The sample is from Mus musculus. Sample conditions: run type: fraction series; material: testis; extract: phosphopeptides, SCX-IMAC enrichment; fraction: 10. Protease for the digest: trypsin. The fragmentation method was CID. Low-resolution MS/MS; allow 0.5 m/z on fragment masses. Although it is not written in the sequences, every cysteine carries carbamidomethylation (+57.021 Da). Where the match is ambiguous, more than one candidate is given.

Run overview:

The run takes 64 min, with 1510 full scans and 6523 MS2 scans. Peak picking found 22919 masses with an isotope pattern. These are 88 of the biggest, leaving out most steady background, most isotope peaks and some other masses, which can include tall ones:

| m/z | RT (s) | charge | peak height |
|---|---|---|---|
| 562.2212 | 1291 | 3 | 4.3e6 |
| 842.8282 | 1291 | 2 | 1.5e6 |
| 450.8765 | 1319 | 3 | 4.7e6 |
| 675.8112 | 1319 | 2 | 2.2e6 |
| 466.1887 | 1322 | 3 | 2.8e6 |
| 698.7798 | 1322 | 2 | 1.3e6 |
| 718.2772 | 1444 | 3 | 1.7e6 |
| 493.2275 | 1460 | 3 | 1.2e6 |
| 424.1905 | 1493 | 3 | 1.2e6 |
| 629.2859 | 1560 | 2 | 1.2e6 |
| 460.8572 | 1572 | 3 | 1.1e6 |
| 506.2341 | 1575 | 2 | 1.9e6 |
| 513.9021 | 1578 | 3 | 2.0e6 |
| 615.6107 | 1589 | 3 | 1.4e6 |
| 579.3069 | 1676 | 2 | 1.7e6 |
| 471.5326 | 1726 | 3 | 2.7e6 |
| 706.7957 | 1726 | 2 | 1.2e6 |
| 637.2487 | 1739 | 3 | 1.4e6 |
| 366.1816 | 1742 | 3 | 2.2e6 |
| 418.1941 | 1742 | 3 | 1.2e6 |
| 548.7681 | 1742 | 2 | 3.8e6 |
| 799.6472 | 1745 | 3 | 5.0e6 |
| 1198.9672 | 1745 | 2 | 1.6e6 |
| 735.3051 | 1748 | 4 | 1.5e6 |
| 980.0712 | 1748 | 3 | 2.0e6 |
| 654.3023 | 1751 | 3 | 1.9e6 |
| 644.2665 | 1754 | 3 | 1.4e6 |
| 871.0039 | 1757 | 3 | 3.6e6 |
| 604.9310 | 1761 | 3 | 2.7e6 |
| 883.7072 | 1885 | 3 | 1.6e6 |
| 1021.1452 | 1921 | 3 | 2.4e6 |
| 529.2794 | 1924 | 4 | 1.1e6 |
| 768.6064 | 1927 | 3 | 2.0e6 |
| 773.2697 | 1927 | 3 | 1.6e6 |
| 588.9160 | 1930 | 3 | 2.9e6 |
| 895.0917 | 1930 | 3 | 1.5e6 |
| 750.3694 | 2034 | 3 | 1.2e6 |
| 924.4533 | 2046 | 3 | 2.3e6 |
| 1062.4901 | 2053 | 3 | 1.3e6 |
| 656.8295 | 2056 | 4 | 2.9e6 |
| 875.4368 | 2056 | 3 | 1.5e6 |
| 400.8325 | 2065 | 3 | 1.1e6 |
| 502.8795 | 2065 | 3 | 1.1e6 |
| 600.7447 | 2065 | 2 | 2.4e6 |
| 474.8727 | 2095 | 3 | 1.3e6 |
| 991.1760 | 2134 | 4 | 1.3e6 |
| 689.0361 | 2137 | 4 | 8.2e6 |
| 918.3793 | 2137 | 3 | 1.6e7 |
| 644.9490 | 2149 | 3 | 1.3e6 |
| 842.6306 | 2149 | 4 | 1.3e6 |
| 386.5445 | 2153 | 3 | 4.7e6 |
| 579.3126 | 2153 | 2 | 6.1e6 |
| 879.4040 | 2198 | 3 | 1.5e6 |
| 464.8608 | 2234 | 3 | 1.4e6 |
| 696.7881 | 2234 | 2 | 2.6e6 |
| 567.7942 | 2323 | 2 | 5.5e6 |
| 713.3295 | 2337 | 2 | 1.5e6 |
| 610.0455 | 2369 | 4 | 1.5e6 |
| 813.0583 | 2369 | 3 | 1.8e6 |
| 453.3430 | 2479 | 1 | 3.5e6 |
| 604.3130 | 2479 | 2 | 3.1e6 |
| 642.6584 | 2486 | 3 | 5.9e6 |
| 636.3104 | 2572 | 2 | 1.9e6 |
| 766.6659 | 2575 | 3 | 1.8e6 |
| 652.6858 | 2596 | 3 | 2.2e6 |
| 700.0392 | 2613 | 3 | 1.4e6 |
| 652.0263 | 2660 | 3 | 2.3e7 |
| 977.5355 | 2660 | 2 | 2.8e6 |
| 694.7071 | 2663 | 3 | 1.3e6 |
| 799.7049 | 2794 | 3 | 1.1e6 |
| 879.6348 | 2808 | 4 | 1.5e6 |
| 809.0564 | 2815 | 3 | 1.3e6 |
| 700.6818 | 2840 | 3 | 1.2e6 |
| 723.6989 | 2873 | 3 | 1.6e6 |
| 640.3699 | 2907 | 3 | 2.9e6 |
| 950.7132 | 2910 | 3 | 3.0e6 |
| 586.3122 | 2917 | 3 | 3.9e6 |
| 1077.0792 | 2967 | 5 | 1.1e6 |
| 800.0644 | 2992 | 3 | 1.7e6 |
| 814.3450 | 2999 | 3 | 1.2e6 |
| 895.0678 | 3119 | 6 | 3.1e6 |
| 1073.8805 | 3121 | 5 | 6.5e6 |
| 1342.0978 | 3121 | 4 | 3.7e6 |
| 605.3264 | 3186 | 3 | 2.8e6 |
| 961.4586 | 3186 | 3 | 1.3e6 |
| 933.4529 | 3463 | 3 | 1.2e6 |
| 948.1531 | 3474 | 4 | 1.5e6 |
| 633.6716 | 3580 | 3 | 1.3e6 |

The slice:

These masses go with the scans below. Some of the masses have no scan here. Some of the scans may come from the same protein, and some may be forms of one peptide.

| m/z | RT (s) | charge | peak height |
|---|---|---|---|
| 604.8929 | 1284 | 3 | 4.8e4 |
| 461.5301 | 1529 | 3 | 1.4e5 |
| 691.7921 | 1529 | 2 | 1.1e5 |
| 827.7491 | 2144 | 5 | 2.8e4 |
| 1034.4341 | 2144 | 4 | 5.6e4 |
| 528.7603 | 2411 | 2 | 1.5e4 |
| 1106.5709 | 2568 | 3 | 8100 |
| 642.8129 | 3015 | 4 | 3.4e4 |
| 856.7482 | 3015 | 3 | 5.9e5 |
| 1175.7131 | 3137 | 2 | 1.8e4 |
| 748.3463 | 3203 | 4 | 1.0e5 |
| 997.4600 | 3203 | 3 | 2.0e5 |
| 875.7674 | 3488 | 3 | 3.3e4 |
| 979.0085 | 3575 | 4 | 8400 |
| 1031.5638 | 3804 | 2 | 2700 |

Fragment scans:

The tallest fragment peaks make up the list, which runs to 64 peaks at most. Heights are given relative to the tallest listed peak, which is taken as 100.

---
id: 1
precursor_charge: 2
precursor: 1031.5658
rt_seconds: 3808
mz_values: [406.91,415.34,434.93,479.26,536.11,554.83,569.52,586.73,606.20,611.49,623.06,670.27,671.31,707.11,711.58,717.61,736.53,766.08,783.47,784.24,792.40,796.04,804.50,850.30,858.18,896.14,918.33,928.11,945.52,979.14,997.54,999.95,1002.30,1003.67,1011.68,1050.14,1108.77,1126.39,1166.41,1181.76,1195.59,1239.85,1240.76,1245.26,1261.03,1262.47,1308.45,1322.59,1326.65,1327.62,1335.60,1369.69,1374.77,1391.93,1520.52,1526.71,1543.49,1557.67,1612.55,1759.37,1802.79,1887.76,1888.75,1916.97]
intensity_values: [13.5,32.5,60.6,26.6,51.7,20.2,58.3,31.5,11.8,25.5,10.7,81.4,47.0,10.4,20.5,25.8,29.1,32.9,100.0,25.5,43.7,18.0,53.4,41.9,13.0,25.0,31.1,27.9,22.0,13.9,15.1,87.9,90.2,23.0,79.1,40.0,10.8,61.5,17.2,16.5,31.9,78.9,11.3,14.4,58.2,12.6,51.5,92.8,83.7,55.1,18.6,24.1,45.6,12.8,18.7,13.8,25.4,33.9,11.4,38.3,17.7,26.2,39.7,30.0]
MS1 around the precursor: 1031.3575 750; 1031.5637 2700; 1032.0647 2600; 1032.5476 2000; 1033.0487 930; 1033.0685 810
Peak annotations: y4 = 569.52, y5 = 670.27, y6 = 783.47, y8 = 997.54, y9 = 1126.39, y10 = 1239.85, y11 = 1326.65, y13 = 1526.71, b5 = 536.11, b6 = 623.06, b7 = 736.53, b11 = 1166.41, b17 = 1887.76, y9-H2O^2 = 554.83, y10-H2O^2 = 611.49, y12-H2O^2 = 711.58, b6-NH3 = 606.20, b13-H2O = 1374.77, y5 13C = 671.31, y10 13C = 1240.76, y11 13C = 1327.62
Suggested sequence: [Gln->pyro-Glu]-QPLLTSLSIETILTHEQR
Estimated probability: 0.99
From: Adenosine deaminase domain-containing protein 2 (Adad2, Q9D5P4)

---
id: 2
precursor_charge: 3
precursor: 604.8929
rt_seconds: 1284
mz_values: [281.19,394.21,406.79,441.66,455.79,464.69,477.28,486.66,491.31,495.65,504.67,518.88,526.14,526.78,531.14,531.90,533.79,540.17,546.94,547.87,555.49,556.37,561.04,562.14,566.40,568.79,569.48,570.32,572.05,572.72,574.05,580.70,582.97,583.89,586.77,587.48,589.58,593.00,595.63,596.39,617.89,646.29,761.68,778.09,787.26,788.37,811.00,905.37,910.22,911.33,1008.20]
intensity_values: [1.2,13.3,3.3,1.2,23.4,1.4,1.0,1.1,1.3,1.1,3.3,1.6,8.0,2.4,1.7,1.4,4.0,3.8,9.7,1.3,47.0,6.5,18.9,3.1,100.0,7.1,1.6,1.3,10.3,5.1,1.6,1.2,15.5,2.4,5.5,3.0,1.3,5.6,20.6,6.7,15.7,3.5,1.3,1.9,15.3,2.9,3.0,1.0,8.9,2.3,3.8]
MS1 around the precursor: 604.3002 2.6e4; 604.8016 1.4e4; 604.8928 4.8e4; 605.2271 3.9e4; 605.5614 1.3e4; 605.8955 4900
Peak annotations: y4 = 561.04, y6 = 787.26, y6^2 = 394.21, y8^2 = 526.14, b13^3 = 546.94, b8-H2O = 1008.20, b8-H2O^2 = 504.67, b10-H2O^2 = 617.89, y6 13C = 788.37
Suggested sequence: EEAKHS[Phospho]PS[Phospho]PEPCER
Estimated probability: 0.99
From: Deubiquitinase MYSM1 (Mysm1, Q69Z66)

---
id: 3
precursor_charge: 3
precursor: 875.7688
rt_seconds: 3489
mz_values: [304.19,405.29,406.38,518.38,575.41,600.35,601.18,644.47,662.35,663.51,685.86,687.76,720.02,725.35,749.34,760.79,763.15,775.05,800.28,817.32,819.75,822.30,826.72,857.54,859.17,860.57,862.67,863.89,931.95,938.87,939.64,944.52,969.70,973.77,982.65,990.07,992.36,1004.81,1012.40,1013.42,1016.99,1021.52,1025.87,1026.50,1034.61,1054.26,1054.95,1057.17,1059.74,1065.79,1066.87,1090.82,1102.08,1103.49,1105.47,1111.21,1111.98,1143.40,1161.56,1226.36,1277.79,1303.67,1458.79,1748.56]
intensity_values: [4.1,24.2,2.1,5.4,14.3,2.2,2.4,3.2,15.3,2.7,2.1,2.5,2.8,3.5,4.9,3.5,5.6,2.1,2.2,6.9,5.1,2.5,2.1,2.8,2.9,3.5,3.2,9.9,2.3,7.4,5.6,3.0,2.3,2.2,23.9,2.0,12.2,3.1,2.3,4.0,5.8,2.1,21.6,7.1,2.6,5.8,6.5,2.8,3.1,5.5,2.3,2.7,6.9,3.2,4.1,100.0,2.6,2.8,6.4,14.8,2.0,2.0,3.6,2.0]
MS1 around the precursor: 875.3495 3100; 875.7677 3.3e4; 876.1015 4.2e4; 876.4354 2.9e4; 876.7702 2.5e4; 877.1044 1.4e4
Peak annotations: y2 = 304.19, y3 = 405.29, y4 = 518.38, y5 = 575.41, y6 = 662.35, y7 = 749.34, y9 = 992.36, y10 = 1105.47, y17^2 = 931.95, y18^2 = 1013.42, b5 = 600.35, b6 = 763.15, b12^2 = 725.35, b13^2 = 760.79, b14^2 = 817.32, b16^2 = 938.87, b17^2 = 982.65, b18^2 = 1025.87, b20^2 = 1111.21, b21^2 = 1161.56, b22^2 = 1226.36, b8-NH3 = 944.52, y3 13C = 406.38, y6 13C = 663.51
Suggested sequence: DKCPVYPTELVFALDQSSGITER
Estimated probability: 0.99
From: Collagen alpha-5(VI) chain (Col6a5, A6H584)

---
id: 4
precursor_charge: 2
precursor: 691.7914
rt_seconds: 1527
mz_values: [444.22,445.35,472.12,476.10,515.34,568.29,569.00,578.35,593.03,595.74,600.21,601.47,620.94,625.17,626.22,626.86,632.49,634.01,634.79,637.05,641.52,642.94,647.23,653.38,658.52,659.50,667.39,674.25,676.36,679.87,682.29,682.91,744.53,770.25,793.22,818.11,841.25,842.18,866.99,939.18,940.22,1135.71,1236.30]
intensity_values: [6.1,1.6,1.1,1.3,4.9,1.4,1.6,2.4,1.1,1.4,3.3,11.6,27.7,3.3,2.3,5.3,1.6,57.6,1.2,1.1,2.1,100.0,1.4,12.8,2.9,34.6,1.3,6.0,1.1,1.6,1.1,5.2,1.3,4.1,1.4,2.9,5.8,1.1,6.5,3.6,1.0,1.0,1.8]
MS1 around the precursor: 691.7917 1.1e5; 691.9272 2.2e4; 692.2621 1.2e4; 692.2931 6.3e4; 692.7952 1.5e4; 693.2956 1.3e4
Peak annotations: y5 = 515.34, b5 = 600.21, b8 = 939.18, b7-H3PO4 = 770.25, b8-H3PO4 = 841.25, precursor-H3PO4^2 = 642.94, precursor-H2O^2 = 682.91, b8-H3PO4 13C = 842.18, b8 13C = 940.22
Suggested sequence: SCSHQTS[Phospho]APSLK
Estimated probability: 0.85
Other possibilities: SCSHQT[Phospho]SAPSLK (0.10)
Same sequence; the site is what is uncertain.
From: Ras-related GTP-binding protein C (Rragc, Q99K70)

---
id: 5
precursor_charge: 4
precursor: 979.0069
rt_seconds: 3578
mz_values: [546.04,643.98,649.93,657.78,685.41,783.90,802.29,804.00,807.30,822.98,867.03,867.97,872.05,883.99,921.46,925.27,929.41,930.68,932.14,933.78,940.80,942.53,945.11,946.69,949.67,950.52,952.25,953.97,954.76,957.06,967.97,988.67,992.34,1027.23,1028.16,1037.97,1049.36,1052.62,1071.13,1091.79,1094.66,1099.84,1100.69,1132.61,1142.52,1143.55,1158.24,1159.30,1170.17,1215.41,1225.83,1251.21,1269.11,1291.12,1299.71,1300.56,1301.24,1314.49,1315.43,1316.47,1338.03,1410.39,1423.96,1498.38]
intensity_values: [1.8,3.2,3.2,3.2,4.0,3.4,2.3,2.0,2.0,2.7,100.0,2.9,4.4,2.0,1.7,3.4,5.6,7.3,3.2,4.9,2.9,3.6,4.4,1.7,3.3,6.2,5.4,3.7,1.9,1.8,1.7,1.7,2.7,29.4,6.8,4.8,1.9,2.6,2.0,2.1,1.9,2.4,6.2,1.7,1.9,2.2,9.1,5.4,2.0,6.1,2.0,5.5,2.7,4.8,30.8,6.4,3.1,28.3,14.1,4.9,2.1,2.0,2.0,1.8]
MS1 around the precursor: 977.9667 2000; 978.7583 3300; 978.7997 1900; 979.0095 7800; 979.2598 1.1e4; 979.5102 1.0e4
Peak annotations: y19^2 = 1100.69, y20^2 = 1158.24, y21^2 = 1251.21, y22^2 = 1299.71, y22^3 = 867.03, b7 = 802.29, b11 = 1215.41, b12 = 1314.49, y18^2 or b18^2 = 1027.23
Suggested sequence: VVQCSDLGLDKVPWDFPPDTTLLDLQNNKITEIK via the M+1 peak
Estimated probability: 0.90
From: Decorin (Dcn, P28654)

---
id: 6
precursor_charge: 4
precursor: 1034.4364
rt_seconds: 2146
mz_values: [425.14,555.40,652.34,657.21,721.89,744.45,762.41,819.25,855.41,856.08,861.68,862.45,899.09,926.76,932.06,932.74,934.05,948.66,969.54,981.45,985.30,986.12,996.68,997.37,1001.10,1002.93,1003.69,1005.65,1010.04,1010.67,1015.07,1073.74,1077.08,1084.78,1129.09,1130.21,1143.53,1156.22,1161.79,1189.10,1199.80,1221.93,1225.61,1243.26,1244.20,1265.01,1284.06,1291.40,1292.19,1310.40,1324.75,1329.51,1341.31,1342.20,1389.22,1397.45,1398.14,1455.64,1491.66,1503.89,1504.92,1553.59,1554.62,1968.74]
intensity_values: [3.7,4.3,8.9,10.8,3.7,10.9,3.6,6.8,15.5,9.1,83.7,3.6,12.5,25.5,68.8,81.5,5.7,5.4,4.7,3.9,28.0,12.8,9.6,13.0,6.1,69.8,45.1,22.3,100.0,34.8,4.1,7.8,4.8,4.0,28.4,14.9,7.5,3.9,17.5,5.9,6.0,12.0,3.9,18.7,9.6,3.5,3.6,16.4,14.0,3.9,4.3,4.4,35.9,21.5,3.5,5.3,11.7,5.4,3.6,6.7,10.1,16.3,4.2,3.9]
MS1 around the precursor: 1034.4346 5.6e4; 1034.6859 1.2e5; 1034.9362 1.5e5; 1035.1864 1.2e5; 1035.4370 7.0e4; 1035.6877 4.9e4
Peak annotations: y13^2 = 744.45, y18 = 1968.74, y18^2 = 985.30, y18^3 = 657.21, y21^3 = 762.41, y24^2 = 1291.40, y24^3 = 861.68, y26^2 = 1397.45, y26^3 = 932.06, y28^2 = 1503.89, y28^3 = 1002.93, y33^3 = 1221.93, b11 = 1341.31, b13 = 1553.59, y20-H2O^2 = 1077.08, y24-H2O^3 = 855.41, b17-H3PO4^2 = 934.05, y11^2 or b6-H3PO4 = 652.34, b7-H2O or y16^2 = 899.09, y32^3 or b21-NH3^2 = 1161.79, y23^2 or b11-H3PO4 = 1243.26, precursor-H3PO4^4 = 1010.04, b11 13C = 1342.20, b13 13C = 1554.62
Suggested sequence: VEDKT[Phospho]PS[Phospho]PDPDPDPTVNSDGDHGDLAPCKVEENTAQK
Estimated probability: 0.90
From: Tubby-related protein 2 (Tulp2, P46686)

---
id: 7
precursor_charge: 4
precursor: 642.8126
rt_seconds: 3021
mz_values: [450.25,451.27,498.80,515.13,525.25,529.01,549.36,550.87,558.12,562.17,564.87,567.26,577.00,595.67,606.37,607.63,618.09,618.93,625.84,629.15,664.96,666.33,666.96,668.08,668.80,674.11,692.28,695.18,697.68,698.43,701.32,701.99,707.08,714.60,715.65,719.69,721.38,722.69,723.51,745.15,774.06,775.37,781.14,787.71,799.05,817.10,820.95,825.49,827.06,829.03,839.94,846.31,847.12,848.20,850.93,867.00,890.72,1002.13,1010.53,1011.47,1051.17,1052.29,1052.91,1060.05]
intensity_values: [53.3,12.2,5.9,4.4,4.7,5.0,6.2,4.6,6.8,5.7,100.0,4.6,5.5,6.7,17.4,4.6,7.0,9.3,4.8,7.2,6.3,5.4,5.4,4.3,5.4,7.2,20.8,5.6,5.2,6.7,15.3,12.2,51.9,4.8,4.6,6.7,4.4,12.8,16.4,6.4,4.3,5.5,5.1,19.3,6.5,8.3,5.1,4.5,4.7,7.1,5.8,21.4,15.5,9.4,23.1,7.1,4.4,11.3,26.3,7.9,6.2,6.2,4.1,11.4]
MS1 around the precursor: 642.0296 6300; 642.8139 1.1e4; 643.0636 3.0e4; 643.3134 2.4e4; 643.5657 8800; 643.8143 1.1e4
Peak annotations: y3 = 450.25, y4 = 549.36, y5 = 606.37, y6 = 721.38, b12^2 = 722.69, b13^2 = 787.71, b17^2 = 1010.53, b18^2 = 1060.05, y3 13C = 451.27
Suggested sequence: VQQAPIEEHWIIECNDGVFQR
Estimated probability: 0.99
From: Guanidinoacetate N-methyltransferase (Gamt, O35969)

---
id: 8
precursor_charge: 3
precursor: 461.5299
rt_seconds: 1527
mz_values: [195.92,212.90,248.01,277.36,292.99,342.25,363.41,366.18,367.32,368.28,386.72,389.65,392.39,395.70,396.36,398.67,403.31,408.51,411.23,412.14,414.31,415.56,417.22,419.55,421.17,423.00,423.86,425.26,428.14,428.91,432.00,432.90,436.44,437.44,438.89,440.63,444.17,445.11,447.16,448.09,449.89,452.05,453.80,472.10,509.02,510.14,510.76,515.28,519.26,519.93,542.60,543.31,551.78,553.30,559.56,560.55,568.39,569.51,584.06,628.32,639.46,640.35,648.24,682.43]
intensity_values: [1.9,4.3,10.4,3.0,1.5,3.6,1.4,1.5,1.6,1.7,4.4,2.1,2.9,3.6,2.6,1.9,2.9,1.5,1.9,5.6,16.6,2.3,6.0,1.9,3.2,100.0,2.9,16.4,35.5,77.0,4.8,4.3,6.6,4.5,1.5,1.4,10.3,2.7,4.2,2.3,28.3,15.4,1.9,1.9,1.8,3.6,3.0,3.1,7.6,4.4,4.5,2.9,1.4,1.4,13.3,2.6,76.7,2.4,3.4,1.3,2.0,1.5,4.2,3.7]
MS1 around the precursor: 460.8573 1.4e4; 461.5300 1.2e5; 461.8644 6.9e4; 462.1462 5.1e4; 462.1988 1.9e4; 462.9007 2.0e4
Peak annotations: y4 = 444.17, y5 = 515.28, y10^2 = 568.39, y11^2 = 648.24, b2 = 248.01, b8-H3PO4^2 = 421.17, y10-H2O^2 or y10-NH3^2 = 559.56, precursor-H3PO4^3 = 428.91, y4 13C = 445.11
Suggested sequence: SCSHQTS[Phospho]APSLK
Estimated probability: 0.80
Other possibilities: SCSHQT[Phospho]SAPSLK (0.15)
Same sequence; the site is what is uncertain.
From: Ras-related GTP-binding protein C (Rragc, Q99K70)

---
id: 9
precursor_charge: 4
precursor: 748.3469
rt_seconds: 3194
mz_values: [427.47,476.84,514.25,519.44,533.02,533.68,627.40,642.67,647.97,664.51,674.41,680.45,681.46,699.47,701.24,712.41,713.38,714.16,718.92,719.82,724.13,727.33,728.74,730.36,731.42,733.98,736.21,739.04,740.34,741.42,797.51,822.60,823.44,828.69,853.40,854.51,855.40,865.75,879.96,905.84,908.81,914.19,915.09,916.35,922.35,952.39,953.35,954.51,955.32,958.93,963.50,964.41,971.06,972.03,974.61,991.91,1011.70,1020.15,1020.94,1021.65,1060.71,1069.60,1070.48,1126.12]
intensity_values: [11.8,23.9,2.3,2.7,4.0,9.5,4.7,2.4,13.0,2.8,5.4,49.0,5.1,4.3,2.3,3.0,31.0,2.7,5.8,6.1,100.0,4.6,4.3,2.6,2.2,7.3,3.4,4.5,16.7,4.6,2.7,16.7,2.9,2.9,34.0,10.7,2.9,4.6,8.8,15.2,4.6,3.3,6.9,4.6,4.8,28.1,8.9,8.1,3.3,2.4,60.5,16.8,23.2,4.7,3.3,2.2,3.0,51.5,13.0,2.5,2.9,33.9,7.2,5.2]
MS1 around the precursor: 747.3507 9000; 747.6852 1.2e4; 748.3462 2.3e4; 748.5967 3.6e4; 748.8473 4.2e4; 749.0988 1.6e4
Peak annotations: y14^2 = 822.60, y15^2 = 879.96, y16^2 = 963.50, y17^2 = 1020.15, y17^3 = 680.45, y18^2 = 1069.60, y18^3 = 713.38, y19^2 = 1126.12, b4 = 514.25, b5 = 627.40, b6 = 740.34, b7 = 853.40, b7^2 = 427.47, b8 = 952.39, b8^2 = 476.84, b9^2 = 533.68, y17-H3PO4^2 = 971.06, b17-H3PO4^2 = 974.61, precursor-H3PO4^4 = 724.13, b6 13C = 741.42, b7 13C = 854.51, b8 13C = 953.35
Suggested sequence: RLEDLLIVIS[Phospho]DS[Phospho]DGEETKEENGLQK
Estimated probability: 0.85
Other possibilities: RLEDLLIVIS[Phospho]DSDGEET[Phospho]KEENGLQK (0.05)
Same sequence; the site is what is uncertain.
From: BRCA1-A complex subunit RAP80 (Uimc1, Q5U5Q9)

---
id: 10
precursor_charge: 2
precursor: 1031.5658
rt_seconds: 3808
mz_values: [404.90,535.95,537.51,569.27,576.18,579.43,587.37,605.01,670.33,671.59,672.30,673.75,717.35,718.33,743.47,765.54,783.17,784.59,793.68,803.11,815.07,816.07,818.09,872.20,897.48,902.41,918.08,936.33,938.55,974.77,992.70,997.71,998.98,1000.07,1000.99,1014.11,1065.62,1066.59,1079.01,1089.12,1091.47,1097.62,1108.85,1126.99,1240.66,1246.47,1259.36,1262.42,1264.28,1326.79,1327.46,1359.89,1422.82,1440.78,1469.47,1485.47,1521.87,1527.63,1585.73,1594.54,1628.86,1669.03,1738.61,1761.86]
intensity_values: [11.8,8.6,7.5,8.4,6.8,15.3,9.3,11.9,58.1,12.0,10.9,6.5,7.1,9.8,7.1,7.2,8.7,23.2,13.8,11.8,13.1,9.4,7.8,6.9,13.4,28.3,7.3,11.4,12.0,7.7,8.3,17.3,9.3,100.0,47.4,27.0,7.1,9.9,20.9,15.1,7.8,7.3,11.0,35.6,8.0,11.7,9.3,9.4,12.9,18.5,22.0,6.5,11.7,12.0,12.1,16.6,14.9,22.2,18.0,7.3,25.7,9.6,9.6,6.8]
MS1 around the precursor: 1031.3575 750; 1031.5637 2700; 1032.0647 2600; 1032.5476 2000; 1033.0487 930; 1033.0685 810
Same precursor as scan 1 and at about the same time. Shared peaks include scan 1's y4, y5, y8 and y11.
Peak annotations: y4 = 569.27, y5 = 670.33, y8 = 997.71, y9 = 1126.99, y11 = 1326.79, b10 = 1065.62, y6-H2O = 765.54, y12-NH3 = 1422.82, b7-H2O = 718.33
Suggested sequence: [Gln->pyro-Glu]-QPLLTSLSIETILTHEQR
Estimated probability: 0.90
From: Adenosine deaminase domain-containing protein 2 (Adad2, Q9D5P4)

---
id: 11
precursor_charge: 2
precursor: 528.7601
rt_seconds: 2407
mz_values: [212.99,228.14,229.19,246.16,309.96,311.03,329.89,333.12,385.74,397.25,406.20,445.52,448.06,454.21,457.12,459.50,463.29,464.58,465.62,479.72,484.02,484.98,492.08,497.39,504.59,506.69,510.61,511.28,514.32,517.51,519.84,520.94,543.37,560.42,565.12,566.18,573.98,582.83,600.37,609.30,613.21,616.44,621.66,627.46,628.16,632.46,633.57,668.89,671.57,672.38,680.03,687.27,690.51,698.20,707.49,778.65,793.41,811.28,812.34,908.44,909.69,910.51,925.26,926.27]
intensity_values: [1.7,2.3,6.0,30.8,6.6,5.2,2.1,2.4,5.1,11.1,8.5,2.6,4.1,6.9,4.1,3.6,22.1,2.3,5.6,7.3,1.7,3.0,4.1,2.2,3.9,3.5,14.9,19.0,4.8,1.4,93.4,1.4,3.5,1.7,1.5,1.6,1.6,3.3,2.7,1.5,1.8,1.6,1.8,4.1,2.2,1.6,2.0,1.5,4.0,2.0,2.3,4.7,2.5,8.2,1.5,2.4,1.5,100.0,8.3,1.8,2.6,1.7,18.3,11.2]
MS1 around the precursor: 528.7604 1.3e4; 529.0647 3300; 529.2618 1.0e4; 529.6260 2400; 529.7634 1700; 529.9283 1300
Peak annotations: y2 = 246.16, y5 = 543.37, y6 = 600.37, y7 = 687.27, b4 = 457.12, b7 = 698.20, b8 = 811.28, b8^2 = 406.20, b9 = 925.26, b9^2 = 463.29, y2-H2O = 228.14, b8-H2O^2 = 397.25, precursor-H2O^2 = 519.84, b8 13C = 812.34, b9 13C = 926.27
Suggested sequence: HMTSGPSINI
Estimated probability: 0.99
From: RIKEN cDNA 1700020N01 gene (1700020N01Rik, Q8CF20)

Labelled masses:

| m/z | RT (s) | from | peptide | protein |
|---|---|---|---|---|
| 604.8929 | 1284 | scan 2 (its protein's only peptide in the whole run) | EEAKHS[Phospho]PS[Phospho]PEPCER | Mysm1 (rests on one peptide) |
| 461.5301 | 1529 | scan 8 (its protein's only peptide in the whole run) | SCSHQTS[Phospho]APSLK (site uncertain) | Rragc (rests on one peptide) |
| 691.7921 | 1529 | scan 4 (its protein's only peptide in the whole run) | SCSHQTS[Phospho]APSLK (site uncertain) | Rragc (rests on one peptide) |
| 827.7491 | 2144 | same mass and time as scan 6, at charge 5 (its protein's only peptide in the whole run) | VEDKT[Phospho]PS[Phospho]PDPDPDPTVNSDGDHGDLAPCKVEENTAQK | Tulp2 (rests on one peptide) |
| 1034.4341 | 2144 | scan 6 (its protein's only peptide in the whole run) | VEDKT[Phospho]PS[Phospho]PDPDPDPTVNSDGDHGDLAPCKVEENTAQK | Tulp2 (rests on one peptide) |
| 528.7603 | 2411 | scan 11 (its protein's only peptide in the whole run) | HMTSGPSINI | RIKEN cDNA 1700020N01 gene (Q8CF20) (rests on one peptide) |
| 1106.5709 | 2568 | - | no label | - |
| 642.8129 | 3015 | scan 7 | VQQAPIEEHWIIECNDGVFQR | Gamt |
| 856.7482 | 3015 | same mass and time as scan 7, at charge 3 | VQQAPIEEHWIIECNDGVFQR | Gamt |
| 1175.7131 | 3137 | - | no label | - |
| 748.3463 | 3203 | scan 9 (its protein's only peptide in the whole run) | RLEDLLIVIS[Phospho]DS[Phospho]DGEETKEENGLQK (site uncertain) | Uimc1 (rests on one peptide) |
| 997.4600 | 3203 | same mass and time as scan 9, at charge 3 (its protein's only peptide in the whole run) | RLEDLLIVIS[Phospho]DS[Phospho]DGEETKEENGLQK (site uncertain) | Uimc1 (rests on one peptide) |
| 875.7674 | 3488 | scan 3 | DKCPVYPTELVFALDQSSGITER | Col6a5 |
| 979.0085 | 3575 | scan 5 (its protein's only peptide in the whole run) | VVQCSDLGLDKVPWDFPPDTTLLDLQNNKITEIK via the M+1 peak | Dcn (rests on one peptide) |
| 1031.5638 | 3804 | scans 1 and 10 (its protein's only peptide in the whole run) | [Gln->pyro-Glu]-QPLLTSLSIETILTHEQR | Adad2 (rests on one peptide) |